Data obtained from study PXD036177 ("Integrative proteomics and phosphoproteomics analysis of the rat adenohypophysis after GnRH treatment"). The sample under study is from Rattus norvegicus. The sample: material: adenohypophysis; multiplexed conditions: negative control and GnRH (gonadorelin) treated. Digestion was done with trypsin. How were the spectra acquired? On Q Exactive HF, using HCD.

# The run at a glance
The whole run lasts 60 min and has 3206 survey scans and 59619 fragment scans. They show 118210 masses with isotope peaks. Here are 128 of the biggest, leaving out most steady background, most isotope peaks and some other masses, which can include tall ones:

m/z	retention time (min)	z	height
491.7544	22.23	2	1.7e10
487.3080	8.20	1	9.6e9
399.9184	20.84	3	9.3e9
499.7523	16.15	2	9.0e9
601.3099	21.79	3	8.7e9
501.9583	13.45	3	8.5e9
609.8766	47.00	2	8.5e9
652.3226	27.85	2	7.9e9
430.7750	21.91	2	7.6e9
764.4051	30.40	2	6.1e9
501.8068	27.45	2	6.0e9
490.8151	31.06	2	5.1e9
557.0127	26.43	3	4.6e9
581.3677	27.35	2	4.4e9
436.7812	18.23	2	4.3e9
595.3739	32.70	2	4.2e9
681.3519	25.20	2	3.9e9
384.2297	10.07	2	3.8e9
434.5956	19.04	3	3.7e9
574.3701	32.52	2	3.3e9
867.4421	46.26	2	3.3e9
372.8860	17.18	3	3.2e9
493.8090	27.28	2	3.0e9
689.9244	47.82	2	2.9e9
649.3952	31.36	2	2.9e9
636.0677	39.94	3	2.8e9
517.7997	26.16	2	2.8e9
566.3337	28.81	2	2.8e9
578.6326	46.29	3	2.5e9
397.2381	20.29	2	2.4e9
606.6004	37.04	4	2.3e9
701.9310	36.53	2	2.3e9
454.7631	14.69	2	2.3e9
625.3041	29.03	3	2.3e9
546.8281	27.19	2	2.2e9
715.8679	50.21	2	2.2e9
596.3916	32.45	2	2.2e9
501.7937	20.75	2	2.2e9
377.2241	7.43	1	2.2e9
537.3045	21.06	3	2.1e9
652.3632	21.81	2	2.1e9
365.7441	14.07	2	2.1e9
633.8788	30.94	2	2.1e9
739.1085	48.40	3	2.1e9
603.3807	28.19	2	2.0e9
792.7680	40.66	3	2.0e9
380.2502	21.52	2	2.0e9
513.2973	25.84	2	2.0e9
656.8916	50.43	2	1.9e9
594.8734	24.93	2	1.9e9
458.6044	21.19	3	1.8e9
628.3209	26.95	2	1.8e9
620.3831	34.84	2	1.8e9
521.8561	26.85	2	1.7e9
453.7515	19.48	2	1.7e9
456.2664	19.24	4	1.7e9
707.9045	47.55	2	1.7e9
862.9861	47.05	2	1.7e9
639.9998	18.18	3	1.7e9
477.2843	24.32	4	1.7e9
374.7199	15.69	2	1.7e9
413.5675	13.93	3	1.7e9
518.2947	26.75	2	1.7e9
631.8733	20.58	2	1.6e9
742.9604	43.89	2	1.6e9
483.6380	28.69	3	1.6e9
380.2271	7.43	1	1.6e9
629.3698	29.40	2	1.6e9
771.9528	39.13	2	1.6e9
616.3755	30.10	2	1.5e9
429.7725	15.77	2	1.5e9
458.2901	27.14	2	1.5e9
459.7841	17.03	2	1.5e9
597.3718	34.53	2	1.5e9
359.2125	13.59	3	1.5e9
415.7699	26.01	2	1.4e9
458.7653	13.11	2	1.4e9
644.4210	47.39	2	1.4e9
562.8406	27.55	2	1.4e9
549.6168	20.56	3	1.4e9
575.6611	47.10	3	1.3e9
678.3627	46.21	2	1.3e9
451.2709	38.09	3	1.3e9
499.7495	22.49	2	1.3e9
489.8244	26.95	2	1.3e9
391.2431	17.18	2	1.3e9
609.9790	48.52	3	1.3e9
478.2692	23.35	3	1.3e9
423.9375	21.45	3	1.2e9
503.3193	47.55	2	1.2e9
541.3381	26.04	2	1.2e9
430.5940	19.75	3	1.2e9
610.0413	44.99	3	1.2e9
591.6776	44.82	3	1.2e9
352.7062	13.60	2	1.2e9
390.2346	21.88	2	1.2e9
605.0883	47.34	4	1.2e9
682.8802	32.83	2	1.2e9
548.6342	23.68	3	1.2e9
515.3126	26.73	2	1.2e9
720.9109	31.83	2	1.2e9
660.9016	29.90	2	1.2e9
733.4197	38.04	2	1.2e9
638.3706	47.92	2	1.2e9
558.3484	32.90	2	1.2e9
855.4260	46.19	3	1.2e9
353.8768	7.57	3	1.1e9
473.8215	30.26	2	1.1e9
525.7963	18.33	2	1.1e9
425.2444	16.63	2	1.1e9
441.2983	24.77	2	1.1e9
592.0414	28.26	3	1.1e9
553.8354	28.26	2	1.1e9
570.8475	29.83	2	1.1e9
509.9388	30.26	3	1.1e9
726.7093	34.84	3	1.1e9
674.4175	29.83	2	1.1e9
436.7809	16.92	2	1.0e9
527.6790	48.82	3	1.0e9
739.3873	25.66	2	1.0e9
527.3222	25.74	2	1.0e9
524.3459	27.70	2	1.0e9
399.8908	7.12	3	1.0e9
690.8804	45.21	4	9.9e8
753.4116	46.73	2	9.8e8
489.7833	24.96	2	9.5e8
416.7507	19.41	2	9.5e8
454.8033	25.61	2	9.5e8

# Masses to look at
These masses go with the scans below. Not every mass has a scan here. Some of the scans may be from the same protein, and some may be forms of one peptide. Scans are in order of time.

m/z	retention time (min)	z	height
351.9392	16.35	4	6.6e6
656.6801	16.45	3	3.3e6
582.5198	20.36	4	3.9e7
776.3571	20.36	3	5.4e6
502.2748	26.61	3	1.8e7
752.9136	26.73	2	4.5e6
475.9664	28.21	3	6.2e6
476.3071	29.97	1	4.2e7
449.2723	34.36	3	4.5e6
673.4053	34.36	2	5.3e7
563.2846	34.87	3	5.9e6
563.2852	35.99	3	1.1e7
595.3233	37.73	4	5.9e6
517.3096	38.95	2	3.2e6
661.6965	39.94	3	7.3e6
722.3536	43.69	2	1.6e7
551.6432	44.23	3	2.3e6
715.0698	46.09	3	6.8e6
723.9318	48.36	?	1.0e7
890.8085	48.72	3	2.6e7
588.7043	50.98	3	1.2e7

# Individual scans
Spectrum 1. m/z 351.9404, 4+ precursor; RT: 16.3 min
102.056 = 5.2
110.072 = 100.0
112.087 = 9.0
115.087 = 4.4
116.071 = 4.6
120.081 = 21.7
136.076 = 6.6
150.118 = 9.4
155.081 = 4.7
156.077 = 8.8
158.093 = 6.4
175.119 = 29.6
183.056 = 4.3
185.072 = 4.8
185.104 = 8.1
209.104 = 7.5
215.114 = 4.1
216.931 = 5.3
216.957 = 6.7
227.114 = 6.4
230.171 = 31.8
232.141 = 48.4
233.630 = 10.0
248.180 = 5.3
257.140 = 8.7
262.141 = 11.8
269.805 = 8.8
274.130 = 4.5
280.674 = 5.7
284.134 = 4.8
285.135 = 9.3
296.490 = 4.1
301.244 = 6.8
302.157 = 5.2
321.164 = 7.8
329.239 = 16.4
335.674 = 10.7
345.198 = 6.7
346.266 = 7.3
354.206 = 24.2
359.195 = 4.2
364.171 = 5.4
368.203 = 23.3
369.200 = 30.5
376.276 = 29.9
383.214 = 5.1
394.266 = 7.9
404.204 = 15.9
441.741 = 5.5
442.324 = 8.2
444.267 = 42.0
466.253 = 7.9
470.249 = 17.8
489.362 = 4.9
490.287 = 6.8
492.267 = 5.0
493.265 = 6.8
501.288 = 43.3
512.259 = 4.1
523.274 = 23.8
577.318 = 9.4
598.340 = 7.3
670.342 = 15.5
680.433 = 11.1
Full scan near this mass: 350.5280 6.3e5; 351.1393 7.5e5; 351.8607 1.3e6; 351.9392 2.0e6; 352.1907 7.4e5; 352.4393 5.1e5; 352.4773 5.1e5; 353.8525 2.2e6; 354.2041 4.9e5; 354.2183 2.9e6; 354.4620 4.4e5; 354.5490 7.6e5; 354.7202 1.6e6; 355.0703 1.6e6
Top hit: (tmt)-VDGPHFGPHGR [confident]
Ions assigned:
imm. H: 110.072
y2: 232.141
b3: 501.288
b2: 444.267
intact tag: 230.171
y3: 369.200
y1: 175.119
y5: 523.274
b5^2: 368.203
imm. F: 120.081
b7^2: 470.249
b1: 329.239
y7^2: 404.204
y6: 670.342
y5^2: 262.141
y6^2: 335.674
y4^2: 233.630
int(HF): 285.135
imm. R-17: 112.087
y7^3: 269.805
int(HF-28): 257.140
y3^2: 185.104
y4: 466.253
y9^3: 321.164
b4: 598.340
a1: 301.244
y1-17: 158.093
b6^2: 441.741
y8^3: 302.157
int(GP): 155.081
b5-18^2: 359.195
y2-17: 215.114

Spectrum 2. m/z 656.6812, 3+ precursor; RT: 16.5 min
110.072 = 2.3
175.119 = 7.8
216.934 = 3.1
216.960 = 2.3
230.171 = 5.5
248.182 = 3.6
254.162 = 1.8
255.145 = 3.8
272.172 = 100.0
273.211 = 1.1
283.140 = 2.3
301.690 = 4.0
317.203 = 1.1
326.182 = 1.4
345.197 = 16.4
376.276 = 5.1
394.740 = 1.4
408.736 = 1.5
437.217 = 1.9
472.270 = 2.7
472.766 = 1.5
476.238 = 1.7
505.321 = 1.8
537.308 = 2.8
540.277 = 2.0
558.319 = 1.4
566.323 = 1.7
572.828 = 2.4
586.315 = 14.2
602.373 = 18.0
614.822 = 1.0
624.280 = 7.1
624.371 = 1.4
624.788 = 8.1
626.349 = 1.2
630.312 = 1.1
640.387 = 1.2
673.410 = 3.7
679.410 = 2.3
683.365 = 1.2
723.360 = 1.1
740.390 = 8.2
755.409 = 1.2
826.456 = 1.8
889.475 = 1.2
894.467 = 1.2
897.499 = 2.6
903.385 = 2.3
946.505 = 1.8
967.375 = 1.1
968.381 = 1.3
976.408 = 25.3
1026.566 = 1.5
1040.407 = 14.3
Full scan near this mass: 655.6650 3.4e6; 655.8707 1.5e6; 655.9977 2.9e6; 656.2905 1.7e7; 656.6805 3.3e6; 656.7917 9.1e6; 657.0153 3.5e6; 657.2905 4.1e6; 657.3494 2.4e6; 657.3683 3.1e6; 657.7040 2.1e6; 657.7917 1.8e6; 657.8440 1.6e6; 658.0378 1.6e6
Top hit: (tmt)-NQNPGPGQGSEAPEK(tmt) [confident]
Ions assigned:
y3: 602.373
b3: 586.315
b5: 740.390
intact tag: 230.171
y1: 376.276
y3^2: 301.690
y4: 673.410
b2: 472.270
int(PGQ): 283.140
int(PGPGQ): 437.217
y7: 946.505
y2: 505.321
a3: 558.319
y6: 889.475
b7: 894.467
b4: 683.365
b5-17: 723.360
y10^2: 614.822

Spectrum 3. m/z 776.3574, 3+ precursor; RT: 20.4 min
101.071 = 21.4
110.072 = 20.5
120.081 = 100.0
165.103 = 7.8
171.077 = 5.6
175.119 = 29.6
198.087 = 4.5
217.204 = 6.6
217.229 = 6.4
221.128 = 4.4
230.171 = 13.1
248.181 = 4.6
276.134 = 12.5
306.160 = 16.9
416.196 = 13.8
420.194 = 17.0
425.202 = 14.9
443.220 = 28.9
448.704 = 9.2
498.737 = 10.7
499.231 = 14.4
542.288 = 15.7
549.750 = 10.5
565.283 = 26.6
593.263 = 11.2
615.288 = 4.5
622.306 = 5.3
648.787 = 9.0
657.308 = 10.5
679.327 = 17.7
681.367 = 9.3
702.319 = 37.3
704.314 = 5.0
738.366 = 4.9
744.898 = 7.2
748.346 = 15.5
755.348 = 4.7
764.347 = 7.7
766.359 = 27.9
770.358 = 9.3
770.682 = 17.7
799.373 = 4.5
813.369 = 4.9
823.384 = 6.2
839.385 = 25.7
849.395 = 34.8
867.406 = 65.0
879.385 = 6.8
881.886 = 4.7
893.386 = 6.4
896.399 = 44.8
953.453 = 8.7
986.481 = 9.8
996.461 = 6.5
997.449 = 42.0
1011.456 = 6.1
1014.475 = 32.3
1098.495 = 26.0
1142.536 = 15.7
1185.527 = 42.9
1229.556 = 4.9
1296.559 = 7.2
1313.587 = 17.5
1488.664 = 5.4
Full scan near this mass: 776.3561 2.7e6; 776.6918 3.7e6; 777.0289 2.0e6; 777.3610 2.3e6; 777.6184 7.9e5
Top hit: (tmt)-YGDGGSTFQSTTGHC(cam)VHMR [confident]
Ions assigned:
imm. F: 120.081
b7: 867.406
y7: 896.399
y10: 1185.527
y8: 997.449
y5: 702.319
b7-18: 849.395
b8: 1014.475
y1: 175.119
y3: 443.220
b6: 766.359
b3: 565.283
y9: 1098.495
y6: 839.385
imm. Q: 101.071
imm. H: 110.072
b5: 679.327
precursor-17^3: 770.682
y11: 1313.587
y6^2: 420.194
y2: 306.160
y4: 542.288
b9: 1142.536
b6-18: 748.346
y8^2: 499.231
intact tag: 230.171
int(FQ): 276.134
y10^2: 593.263
y9^2: 549.750
a8: 986.481
precursor-18^3: 770.358
y7^2: 448.704
y11-17^2: 648.787
y11-17: 1296.559
b8-18: 996.461
b15^2: 893.386
b17^2: 1011.456
b4: 622.306
b10: 1229.556
a6: 738.366
b14^2: 813.369
y16^2: 881.886

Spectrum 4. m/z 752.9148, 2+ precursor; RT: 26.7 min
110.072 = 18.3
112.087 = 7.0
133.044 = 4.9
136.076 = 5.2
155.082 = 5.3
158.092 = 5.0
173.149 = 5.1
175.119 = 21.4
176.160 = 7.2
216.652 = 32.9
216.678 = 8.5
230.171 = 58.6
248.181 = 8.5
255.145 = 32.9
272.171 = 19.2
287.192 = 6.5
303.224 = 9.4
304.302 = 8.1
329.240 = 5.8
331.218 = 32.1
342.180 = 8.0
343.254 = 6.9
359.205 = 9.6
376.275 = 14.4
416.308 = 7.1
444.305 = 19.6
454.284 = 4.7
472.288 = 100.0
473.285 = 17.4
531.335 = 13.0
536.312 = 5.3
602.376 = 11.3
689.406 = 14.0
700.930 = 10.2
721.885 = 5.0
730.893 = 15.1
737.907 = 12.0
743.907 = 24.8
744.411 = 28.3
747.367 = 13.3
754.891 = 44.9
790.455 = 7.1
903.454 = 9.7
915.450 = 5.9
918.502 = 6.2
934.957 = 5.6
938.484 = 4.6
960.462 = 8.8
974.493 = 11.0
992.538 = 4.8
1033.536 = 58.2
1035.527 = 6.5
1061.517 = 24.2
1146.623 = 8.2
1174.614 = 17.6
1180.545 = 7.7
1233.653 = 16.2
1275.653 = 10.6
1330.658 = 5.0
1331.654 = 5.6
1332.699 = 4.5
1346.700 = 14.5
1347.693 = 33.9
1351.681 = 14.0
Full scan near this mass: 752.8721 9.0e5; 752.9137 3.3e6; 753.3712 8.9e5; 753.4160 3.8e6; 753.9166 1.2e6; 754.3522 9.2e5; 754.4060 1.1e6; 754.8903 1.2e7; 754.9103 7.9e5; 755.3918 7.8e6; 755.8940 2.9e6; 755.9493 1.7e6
Top hit: (tmt)-TLSASTQDLSPR [confident]
Ions assigned:
y4: 472.288
intact tag: 230.171
b8: 1033.536
y2-17: 255.145
b1: 331.218
precursor-17^2: 744.411
precursor-18^2: 743.907
y10: 1061.517
y1: 175.119
b2: 444.305
y2: 272.171
y11: 1174.614
b10: 1233.653
b5: 689.406
b3: 531.335
b4: 602.376
y9: 974.493
y8: 903.454
y3: 359.205
a1: 303.224
b9: 1146.623
y3-17: 342.180
b6: 790.455
a2: 416.308
imm. R-17: 112.087
b7: 918.502
y1-17: 158.092
y4-18: 454.284

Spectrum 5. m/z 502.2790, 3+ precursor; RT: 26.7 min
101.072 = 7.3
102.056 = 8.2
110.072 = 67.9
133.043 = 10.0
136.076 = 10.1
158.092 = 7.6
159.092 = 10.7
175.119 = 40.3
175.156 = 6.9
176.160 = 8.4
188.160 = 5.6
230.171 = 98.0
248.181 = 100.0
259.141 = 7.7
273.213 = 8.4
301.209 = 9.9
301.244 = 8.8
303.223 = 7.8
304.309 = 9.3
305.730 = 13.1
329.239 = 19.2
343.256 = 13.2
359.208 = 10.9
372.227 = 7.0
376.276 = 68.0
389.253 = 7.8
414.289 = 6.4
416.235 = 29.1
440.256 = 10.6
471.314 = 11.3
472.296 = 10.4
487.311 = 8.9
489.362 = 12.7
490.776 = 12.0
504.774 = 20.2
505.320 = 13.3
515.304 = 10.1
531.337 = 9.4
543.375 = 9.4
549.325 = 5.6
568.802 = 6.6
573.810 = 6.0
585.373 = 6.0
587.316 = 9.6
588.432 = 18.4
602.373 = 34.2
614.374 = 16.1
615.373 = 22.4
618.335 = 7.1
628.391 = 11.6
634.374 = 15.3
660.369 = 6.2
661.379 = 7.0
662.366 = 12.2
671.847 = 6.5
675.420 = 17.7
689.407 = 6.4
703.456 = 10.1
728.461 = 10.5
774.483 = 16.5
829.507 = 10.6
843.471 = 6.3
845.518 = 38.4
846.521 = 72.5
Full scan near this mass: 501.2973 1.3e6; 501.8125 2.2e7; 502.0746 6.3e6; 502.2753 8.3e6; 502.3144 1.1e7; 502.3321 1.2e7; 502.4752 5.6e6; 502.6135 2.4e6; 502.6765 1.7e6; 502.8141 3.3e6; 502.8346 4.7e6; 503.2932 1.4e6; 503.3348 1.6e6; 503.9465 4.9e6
The same neutral mass as scan 4, in a different charge state and at about the same time. Shared peaks include that scan's b3, b4, b5, y1, y3 and y4.
Top hit: (tmt)-TLSASTQDLSPR [fairly confident]
Ions assigned:
intact tag: 230.171
y1: 175.119
b4: 602.373
y3: 359.208
y4: 472.296
y5: 587.316
b3: 531.337
a1: 303.223
y1-17: 158.092
imm. Q: 101.072
b5: 689.407

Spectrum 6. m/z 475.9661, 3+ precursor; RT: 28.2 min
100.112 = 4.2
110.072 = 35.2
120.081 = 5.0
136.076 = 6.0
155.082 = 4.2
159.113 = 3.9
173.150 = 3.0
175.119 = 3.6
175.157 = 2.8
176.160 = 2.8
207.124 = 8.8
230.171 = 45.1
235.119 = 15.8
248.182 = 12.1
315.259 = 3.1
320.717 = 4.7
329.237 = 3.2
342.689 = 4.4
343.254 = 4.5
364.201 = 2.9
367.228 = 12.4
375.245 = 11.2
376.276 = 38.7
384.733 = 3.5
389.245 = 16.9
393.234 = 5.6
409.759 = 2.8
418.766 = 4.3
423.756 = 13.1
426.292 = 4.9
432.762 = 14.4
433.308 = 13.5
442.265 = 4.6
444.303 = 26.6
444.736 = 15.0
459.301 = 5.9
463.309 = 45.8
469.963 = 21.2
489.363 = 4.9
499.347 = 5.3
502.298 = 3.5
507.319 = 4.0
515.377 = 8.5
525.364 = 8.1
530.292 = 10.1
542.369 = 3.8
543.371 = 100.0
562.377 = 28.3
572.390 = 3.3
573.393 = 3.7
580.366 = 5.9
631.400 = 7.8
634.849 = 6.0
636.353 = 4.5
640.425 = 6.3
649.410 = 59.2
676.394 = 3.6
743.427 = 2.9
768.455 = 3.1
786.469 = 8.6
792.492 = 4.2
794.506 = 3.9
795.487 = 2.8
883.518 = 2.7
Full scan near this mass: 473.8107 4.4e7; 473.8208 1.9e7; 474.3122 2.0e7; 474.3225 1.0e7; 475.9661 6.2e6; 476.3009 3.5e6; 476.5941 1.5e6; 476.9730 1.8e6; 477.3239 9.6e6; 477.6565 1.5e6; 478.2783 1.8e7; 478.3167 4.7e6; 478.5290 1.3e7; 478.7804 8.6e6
Top hit: (tmt)-ITVPHSVSK(tmt) [confident]
Ions assigned:
b3: 543.371
y4: 649.410
y2: 463.309
intact tag: 230.171
y1: 376.276
imm. H: 110.072
y3: 562.377
b2: 444.303
precursor-18^3: 469.963
b5^2: 389.245
int(PH): 235.119
b6^2: 432.762
b6-18^2: 423.756
int(PH-28): 207.124
y5: 786.469
a3: 515.377
b3-18: 525.364
y4-18: 631.400
b4: 640.425
b2-18: 426.292
y6^2: 442.265
b1: 343.254
y5-18^2: 384.733
y5-18: 768.455
a1: 315.259
y6: 883.518

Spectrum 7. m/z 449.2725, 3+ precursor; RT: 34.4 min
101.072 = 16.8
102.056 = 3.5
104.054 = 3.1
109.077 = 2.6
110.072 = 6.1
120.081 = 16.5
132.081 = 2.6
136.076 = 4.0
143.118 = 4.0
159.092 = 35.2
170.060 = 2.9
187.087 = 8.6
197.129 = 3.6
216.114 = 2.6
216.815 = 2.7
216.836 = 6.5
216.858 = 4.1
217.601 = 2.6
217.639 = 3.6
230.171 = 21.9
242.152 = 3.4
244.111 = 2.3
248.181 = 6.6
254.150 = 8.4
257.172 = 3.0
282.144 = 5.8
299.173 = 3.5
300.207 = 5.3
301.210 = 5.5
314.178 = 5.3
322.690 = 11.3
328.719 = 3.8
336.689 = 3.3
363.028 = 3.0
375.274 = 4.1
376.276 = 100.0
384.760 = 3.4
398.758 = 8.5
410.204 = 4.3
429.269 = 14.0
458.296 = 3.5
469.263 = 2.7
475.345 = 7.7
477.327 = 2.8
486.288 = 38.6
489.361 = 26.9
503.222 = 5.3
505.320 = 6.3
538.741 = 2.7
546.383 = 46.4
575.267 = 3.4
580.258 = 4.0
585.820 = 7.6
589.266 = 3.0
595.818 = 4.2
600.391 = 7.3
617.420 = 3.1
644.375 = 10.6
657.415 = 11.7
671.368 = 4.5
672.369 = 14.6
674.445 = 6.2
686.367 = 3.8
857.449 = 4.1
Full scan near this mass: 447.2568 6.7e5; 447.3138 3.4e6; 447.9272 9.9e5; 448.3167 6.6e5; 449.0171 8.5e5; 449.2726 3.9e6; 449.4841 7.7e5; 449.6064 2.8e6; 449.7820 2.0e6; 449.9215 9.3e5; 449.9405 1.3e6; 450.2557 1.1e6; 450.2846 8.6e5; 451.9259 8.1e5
Top hit: (tmt)-AQGWQGLK(tmt) [confident]
Ions assigned:
y1: 376.276
y3: 546.383
b3: 486.288
imm. W: 159.092
y2: 489.361
intact tag: 230.171
imm. Q: 101.072
b4: 672.369
b2: 429.269
y4-17: 657.415
a4: 644.375
y4: 674.445
b1: 301.210
b6: 857.449
a3: 458.296
int(QGL): 299.173
b3-17: 469.263
int(GW-28): 216.114
int(GW): 244.111

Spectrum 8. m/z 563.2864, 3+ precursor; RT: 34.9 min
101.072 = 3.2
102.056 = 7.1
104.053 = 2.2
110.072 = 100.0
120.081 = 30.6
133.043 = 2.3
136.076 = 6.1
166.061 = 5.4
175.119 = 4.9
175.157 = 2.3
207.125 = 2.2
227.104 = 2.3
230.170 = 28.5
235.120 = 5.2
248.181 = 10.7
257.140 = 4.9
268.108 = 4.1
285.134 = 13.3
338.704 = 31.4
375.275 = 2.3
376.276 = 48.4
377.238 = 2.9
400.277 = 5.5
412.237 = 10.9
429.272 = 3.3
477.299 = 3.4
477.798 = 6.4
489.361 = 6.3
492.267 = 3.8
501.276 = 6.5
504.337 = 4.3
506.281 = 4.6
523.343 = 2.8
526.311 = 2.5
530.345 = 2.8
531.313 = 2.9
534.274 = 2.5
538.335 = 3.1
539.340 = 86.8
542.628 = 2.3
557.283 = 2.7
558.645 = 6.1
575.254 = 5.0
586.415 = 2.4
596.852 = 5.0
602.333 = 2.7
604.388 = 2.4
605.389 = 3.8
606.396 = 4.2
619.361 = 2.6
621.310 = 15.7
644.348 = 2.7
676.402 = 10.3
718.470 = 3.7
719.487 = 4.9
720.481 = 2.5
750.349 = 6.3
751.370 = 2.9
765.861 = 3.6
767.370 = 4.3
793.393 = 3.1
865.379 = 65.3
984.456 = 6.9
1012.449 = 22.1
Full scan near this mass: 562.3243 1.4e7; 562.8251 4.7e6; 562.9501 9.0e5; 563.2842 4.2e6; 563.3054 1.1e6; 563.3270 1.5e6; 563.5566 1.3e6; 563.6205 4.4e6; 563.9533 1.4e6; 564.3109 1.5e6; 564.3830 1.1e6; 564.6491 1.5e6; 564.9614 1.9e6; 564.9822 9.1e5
Top hit: (tmt)-FEDEN(deam)FHYK(tmt) [confident]
Ions assigned:
imm. H: 110.072
y2: 539.340
b5: 865.379
y1: 376.276
y3^2: 338.704
imm. F: 120.081
intact tag: 230.170
b6: 1012.449
b3: 621.310
int(FH): 285.134
y4^2: 412.237
y3: 676.402
imm. E: 102.056
a6: 984.456
b4: 750.349
imm. Y: 136.076
b7^2: 575.254
int(FH-28): 257.140
b2: 506.281
b1: 377.238
precursor-18^3: 557.283
y6^2: 534.274

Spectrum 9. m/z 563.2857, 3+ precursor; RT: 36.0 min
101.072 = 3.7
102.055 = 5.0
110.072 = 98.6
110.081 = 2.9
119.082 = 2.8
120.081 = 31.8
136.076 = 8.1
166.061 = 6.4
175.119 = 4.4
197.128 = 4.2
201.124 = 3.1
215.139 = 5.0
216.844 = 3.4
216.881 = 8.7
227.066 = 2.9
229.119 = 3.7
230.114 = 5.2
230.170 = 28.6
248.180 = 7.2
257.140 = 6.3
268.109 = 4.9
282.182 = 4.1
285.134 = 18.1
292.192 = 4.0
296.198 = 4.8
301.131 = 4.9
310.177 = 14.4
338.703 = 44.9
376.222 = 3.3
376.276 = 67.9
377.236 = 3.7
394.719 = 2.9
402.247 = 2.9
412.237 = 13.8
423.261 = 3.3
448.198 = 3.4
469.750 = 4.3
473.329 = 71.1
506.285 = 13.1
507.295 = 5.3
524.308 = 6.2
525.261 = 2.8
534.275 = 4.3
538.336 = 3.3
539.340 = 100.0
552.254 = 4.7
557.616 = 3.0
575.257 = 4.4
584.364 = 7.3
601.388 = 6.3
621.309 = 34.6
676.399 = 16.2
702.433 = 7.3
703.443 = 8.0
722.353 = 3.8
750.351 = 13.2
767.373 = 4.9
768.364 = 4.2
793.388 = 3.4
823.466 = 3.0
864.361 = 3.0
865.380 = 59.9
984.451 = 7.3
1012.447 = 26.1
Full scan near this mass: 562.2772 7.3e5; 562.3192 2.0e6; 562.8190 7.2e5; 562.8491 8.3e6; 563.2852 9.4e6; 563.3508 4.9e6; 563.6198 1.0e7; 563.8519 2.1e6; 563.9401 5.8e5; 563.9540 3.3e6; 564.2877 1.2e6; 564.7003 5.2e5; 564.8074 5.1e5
The same precursor as scan 8. Recurring here: scan 8's b6, b7^2, y1, y2, y3, y3^2, y4^2 and y6^2.
Top hit: (tmt)-FEDEN(deam)FHYK(tmt) [confident]
Ions assigned:
y2: 539.340
imm. H: 110.072
y1: 376.276
b5: 865.380
y3^2: 338.703
b3: 621.309
imm. F: 120.081
intact tag: 230.170
b6: 1012.447
int(FH): 285.134
y3: 676.399
y4^2: 412.237
b4: 750.351
b2: 506.285
imm. Y: 136.076
a6: 984.451
int(FH-28): 257.140
imm. E: 102.055
int(HY): 301.131
b7^2: 575.257
y5^2: 469.750
y6^2: 534.275
a4: 722.353
b1: 377.236
int(FHY): 448.198
y4: 823.466

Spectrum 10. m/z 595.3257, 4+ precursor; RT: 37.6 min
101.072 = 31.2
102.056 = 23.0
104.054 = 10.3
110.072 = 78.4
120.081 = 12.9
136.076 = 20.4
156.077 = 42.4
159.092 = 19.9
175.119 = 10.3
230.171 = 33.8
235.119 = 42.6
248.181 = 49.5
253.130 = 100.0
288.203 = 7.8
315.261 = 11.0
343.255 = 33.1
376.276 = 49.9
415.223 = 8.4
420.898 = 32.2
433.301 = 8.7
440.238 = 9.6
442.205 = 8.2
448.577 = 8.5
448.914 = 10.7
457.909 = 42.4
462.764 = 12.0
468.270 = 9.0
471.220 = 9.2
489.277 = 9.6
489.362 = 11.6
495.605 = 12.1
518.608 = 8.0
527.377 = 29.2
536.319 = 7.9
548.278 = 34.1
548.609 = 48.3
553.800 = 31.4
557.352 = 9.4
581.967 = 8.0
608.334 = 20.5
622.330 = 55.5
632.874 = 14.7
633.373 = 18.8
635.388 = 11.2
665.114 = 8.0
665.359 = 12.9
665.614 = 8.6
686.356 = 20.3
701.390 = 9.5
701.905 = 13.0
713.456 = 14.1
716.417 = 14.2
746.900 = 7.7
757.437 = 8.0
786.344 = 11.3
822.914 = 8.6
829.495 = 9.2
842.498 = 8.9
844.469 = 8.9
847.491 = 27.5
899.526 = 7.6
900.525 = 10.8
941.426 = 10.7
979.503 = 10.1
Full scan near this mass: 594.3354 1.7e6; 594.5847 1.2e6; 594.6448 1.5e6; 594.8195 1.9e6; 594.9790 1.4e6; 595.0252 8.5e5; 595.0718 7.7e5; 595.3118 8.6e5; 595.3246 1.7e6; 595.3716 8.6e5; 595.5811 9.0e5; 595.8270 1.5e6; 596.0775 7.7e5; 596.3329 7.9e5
Top hit: (tmt)-K(tmt)TC(cam)EEHQLC(cam)VVAVLPH [confident]
Ions assigned:
y2: 253.130
imm. H: 110.072
b6^2: 622.330
y2-18: 235.119
y1: 156.077
b7^3: 457.909
intact tag: 230.171
b5^2: 553.800
imm. Q: 101.072
imm. E: 102.056
b7^2: 686.356
b8^3: 495.605
y6: 635.388
b4^2: 489.277
b9^2: 822.914
b6^3: 415.223
b10^3: 581.967
y5: 536.319

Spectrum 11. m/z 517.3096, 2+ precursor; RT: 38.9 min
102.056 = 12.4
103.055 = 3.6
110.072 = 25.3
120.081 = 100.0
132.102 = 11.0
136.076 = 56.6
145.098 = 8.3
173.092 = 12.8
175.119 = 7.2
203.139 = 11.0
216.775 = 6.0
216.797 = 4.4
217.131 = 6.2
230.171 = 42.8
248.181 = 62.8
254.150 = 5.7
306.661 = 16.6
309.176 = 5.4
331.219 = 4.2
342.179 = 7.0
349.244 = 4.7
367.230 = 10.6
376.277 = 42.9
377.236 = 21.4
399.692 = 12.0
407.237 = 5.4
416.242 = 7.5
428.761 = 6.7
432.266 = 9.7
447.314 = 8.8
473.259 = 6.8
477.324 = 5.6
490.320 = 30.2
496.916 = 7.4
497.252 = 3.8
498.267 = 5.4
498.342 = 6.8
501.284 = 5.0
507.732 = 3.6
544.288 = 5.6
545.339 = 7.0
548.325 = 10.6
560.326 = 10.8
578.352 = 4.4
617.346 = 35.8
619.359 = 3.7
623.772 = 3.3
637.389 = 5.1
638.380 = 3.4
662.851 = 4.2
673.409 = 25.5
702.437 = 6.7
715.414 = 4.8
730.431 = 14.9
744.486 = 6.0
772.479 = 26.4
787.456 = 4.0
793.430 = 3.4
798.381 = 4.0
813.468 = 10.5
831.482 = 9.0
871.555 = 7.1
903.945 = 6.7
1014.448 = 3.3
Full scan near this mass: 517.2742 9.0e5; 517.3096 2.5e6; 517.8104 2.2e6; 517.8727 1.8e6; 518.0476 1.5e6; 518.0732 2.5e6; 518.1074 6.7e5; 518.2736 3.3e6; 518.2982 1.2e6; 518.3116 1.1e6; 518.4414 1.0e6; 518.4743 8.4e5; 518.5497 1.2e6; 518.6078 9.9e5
Top hit: (tmt)-TTQGLTAL [fairly confident]
Ions assigned:
intact tag: 230.171
b4: 617.346
b5: 730.431
y2: 203.139
y1: 132.102
b3: 560.326
b6-18: 813.468
b2: 432.266
b6: 831.482
a5: 702.437
b1: 331.219

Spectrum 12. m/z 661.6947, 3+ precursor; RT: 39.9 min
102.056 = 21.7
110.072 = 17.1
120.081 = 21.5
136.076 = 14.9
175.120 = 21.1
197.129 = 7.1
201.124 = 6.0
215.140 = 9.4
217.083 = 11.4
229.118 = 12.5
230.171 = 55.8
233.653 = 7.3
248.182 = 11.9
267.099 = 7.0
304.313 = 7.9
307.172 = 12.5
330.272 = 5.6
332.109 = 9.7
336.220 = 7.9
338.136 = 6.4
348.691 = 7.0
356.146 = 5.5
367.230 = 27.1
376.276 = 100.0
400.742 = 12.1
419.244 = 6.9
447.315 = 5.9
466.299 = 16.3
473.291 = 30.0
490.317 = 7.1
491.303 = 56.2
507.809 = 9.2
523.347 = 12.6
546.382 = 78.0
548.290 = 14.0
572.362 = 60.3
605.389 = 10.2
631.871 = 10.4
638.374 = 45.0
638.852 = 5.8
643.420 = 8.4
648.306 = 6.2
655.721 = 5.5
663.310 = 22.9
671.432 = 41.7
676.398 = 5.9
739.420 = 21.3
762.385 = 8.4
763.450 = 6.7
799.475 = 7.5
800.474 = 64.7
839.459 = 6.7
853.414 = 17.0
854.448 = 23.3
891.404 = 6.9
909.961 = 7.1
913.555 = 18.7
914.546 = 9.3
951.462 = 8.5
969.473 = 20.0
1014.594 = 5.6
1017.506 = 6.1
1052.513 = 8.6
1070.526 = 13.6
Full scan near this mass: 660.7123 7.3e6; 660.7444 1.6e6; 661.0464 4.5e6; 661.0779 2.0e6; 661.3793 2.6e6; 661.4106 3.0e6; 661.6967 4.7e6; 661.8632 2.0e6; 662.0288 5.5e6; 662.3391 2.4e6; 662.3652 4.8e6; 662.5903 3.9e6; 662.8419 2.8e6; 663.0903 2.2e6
Top hit: K(tmt)DVVELTDDTFDK(tmt) [fairly confident]; or (tmt)-KDVVELTDDTFDK(tmt) [doubtful]
Ions assigned (top candidate):
y1: 376.276
b5: 800.474
b3: 572.362
y2: 491.303
intact tag: 230.171
y3: 638.374
b4: 671.432
b2: 473.291
y5: 854.448
imm. E: 102.056
imm. F: 120.081
y4: 739.420
y6: 969.473
b6: 913.555
y7: 1070.526
int(VE): 229.118
b5^2: 400.742
int(TD): 217.083
int(TDD): 332.109
int(LT): 215.140
b7^2: 507.809
y7-18: 1052.513
y6-18: 951.462
b4^2: 336.220
int(LT-18): 197.129
y9-17^2: 648.306
int(VE-28): 201.124
b7: 1014.594
a1: 330.272

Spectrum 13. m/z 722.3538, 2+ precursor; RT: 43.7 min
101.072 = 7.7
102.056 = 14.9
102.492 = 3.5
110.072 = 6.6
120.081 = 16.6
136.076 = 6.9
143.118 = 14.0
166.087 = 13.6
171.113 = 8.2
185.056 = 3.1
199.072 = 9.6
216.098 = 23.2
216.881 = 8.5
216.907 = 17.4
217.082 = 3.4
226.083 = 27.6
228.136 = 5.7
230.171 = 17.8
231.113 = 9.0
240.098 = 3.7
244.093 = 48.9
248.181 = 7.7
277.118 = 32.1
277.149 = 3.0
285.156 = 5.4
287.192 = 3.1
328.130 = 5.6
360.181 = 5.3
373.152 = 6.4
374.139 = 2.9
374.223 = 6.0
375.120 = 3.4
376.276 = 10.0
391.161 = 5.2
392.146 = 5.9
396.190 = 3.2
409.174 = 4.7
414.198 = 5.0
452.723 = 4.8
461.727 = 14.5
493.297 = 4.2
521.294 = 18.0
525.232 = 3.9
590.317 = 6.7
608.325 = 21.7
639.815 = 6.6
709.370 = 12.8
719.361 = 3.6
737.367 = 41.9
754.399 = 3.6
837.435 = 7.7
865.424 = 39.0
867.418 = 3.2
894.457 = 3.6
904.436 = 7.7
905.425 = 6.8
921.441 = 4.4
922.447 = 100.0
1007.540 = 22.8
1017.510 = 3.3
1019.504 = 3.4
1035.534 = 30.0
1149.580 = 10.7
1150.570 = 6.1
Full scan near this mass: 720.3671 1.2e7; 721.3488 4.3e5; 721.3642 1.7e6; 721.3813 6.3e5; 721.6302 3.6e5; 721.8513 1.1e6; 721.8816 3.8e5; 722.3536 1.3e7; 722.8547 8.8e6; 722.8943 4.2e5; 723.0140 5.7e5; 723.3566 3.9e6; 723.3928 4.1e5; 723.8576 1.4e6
Top hit: (tmt)-GSFSEQGINEF [confident]
Ions assigned:
b7: 922.447
int(NE): 244.093
b5: 737.367
b6: 865.424
y2-18: 277.118
b8: 1035.534
int(NE-18): 226.083
int(NE-28): 216.098
a8: 1007.540
b4: 608.325
b3: 521.294
intact tag: 230.171
imm. F: 120.081
imm. E: 102.056
int(GI-28): 143.118
y1: 166.087
a5: 709.370
b9: 1149.580
int(SE-18): 199.072
int(GI): 171.113
b7-18: 904.436
imm. Q: 101.072
a6: 837.435
b7-17: 905.425
b4-18: 590.317
b2: 374.223
y3-17: 392.146
int(IN): 228.136
int(GIN): 285.156
y3-18: 391.161
int(GINE): 414.198
y3: 409.174
a3: 493.297
b5-18: 719.361
a7: 894.457
int(SE): 217.082
b8-18: 1017.510
b1: 287.192

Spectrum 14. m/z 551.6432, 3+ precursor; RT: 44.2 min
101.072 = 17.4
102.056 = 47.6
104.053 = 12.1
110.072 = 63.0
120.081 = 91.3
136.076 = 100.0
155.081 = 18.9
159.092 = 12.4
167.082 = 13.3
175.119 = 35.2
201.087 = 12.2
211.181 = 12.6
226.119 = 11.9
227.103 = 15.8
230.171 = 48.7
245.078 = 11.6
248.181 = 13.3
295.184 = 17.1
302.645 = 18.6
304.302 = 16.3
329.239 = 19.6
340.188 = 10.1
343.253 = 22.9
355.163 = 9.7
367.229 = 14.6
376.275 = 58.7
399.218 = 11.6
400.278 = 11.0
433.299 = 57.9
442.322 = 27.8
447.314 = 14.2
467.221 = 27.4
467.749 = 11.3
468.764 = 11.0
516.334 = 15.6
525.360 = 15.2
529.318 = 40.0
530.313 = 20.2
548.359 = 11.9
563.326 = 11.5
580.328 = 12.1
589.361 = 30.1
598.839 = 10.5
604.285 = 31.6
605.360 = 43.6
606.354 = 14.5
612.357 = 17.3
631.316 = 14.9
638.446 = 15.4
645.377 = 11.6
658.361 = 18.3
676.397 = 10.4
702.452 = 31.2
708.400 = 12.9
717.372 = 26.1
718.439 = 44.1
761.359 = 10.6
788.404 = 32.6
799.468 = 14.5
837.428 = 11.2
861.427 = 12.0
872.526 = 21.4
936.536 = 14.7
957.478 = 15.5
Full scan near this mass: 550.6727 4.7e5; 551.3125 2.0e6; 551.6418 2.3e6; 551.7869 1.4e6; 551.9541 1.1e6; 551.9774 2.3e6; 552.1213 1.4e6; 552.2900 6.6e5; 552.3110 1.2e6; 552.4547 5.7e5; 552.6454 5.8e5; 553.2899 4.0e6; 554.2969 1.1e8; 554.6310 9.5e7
Top hit: (tmt)-LVM(ox)LYALHYER [confident]
Ions assigned:
imm. Y: 136.076
imm. H: 110.072
intact tag: 230.171
imm. E: 102.056
y1: 175.119
y6: 788.404
y4: 604.285
b4: 702.452
b3: 589.361
b2: 442.322
y3: 467.221
y5: 717.372
b1: 343.253
y4^2: 302.645
b4-64: 638.446
b3-64: 525.360
b6: 936.536
imm. M: 104.053

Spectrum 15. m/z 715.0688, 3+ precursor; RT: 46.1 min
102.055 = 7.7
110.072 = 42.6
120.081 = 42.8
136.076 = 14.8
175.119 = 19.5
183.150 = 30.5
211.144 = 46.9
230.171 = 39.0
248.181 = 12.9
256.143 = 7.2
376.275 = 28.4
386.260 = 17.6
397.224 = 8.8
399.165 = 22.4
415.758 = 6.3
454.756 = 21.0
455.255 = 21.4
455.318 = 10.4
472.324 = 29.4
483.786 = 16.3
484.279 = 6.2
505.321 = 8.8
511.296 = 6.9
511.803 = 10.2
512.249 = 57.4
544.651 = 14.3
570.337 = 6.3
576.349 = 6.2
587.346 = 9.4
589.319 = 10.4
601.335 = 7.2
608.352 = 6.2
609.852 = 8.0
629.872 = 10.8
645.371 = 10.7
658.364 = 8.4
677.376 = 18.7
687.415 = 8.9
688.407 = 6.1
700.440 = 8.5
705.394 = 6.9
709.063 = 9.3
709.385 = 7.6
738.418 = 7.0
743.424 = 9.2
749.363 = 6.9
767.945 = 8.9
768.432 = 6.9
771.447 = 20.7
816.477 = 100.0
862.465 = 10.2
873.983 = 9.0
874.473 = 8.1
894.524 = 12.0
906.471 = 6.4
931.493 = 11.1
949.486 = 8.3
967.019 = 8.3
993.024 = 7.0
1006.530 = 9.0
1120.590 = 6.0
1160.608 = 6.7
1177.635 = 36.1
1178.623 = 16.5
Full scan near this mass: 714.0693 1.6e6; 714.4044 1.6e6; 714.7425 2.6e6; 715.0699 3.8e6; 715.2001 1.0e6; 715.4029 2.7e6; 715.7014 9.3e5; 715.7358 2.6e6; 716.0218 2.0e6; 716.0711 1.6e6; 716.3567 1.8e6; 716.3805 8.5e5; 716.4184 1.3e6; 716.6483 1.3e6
Top hit: (tmt)-VEAELHLLTAEEAEK(tmt) isolated at M+3 [fairly confident]
Ions assigned:
imm. H: 110.072
intact tag: 230.171
y1: 376.275
b6^2 M+1: 455.255
b6^2: 454.756
b5: 771.447
y7: 1006.530
y2: 505.321
b4: 658.364
imm. E: 102.055
b11-18^2: 709.385
y4: 705.394
b7^2: 511.296
y14^2: 906.471
y3: 576.349

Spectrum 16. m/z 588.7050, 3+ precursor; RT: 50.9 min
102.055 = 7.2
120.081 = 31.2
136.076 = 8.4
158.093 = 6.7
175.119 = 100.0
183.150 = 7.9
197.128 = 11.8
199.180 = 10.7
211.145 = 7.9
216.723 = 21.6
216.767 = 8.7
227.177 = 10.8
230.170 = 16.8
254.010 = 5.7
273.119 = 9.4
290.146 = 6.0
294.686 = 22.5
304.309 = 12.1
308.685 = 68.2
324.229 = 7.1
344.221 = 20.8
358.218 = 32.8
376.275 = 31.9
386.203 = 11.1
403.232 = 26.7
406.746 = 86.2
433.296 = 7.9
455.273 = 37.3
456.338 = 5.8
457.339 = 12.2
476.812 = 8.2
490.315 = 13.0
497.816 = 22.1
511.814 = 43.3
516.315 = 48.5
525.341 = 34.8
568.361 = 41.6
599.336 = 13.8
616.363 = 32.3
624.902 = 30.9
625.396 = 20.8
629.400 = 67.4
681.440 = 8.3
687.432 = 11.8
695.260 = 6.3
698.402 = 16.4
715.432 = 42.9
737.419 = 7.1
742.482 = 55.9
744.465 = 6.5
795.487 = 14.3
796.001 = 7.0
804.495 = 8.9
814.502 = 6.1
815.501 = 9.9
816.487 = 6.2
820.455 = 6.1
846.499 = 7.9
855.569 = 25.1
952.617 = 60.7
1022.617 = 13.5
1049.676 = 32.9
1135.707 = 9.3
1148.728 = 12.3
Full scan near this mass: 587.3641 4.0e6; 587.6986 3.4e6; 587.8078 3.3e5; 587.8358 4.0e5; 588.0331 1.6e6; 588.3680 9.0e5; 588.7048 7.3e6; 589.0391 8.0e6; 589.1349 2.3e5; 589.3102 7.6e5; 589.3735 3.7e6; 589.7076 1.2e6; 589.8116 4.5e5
Top hit: (tmt)-RTEVPPLLLILDR [confident]
Ions assigned:
y1: 175.119
b5^2: 406.746
b3^2: 308.685
y5: 629.400
y8: 952.617
y6: 742.482
y4: 516.315
b7^2: 511.814
b4: 715.432
b8^2: 568.361
b6^2: 455.273
y9^2: 525.341
y9: 1049.676
b4^2: 358.218
b3: 616.363
b9^2: 624.902
y3: 403.232
y7: 855.569
intact tag: 230.170
b4-17: 698.402
b12^2: 795.487
b3-17: 599.336
b7: 1022.617
int(VP): 197.128
a4: 687.432
y3-17: 386.203
int(LL): 227.177
int(LL-28): 199.180
y2-17: 273.119
b8: 1135.707
b10^2: 681.440
y8^2: 476.812
int(PL): 211.145
int(PL-28): 183.150
imm. E: 102.055
int(PLL): 324.229
y1-17: 158.093
y2: 290.146

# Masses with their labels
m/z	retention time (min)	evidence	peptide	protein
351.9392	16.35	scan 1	(tmt)-VDGPHFGPHGR	Otof
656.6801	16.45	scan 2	(tmt)-NQNPGPGQGSEAPEK(tmt)	Otof
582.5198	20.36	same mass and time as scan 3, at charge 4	(tmt)-YGDGGSTFQSTTGHC(cam)VHMR	Hnrnph1
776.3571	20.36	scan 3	(tmt)-YGDGGSTFQSTTGHC(cam)VHMR	Hnrnph1
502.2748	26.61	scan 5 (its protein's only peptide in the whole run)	(tmt)-TLSASTQDLSPR	Klc3 (rests on one peptide)
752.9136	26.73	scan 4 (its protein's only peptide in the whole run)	(tmt)-TLSASTQDLSPR	Klc3 (rests on one peptide)
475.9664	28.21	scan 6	(tmt)-ITVPHSVSK(tmt)	Edc3
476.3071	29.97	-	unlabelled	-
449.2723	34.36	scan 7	(tmt)-AQGWQGLK(tmt)	Ppid
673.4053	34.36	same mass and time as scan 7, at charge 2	(tmt)-AQGWQGLK(tmt)	Ppid
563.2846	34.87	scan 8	(tmt)-FEDEN(deam)FHYK(tmt)	Ppid
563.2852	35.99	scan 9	(tmt)-FEDEN(deam)FHYK(tmt)	Ppid
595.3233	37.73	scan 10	(tmt)-K(tmt)TC(cam)EEHQLC(cam)VVAVLPH	Pdia6
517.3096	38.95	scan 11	(tmt)-TTQGLTAL	Vps45
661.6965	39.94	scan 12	K(tmt)DVVELTDDTFDK(tmt) (site uncertain)	Pdia6
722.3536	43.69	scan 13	(tmt)-GSFSEQGINEF	Pdia6
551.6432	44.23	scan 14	(tmt)-LVM(ox)LYALHYER	Vps45
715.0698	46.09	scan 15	(tmt)-VEAELHLLTAEEAEK(tmt) isolated at M+3	Otof
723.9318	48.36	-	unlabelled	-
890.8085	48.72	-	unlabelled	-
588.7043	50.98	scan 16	(tmt)-RTEVPPLLLILDR	Vps45

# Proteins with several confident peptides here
- Scans 1, 2 and 15: 3 peptides of Otoferlin (Otof, Q9ERC5). These scans cover residues 1382-1396, 1621-1631 and 1903-1917 of its 1993 residues.
- Scans 7, 8 and 9: 2 peptides of Peptidyl-prolyl cis-trans isomerase D (Ppid, Q6DGG0). These scans cover residues 103-111 and 314-321 of its 370 residues.
- Scans 10, 12 and 13: 3 peptides of Protein disulfide-isomerase A6 (Pdia6, Q63081). These scans cover residues 160-172, 289-304 and 374-384 of its 440 residues.
- Scans 11, 14 and 16: 3 peptides of Vacuolar protein sorting-associated protein 45 (Vps45, O08700). These scans cover residues 158-165, 206-218 and 387-397 of its 570 residues.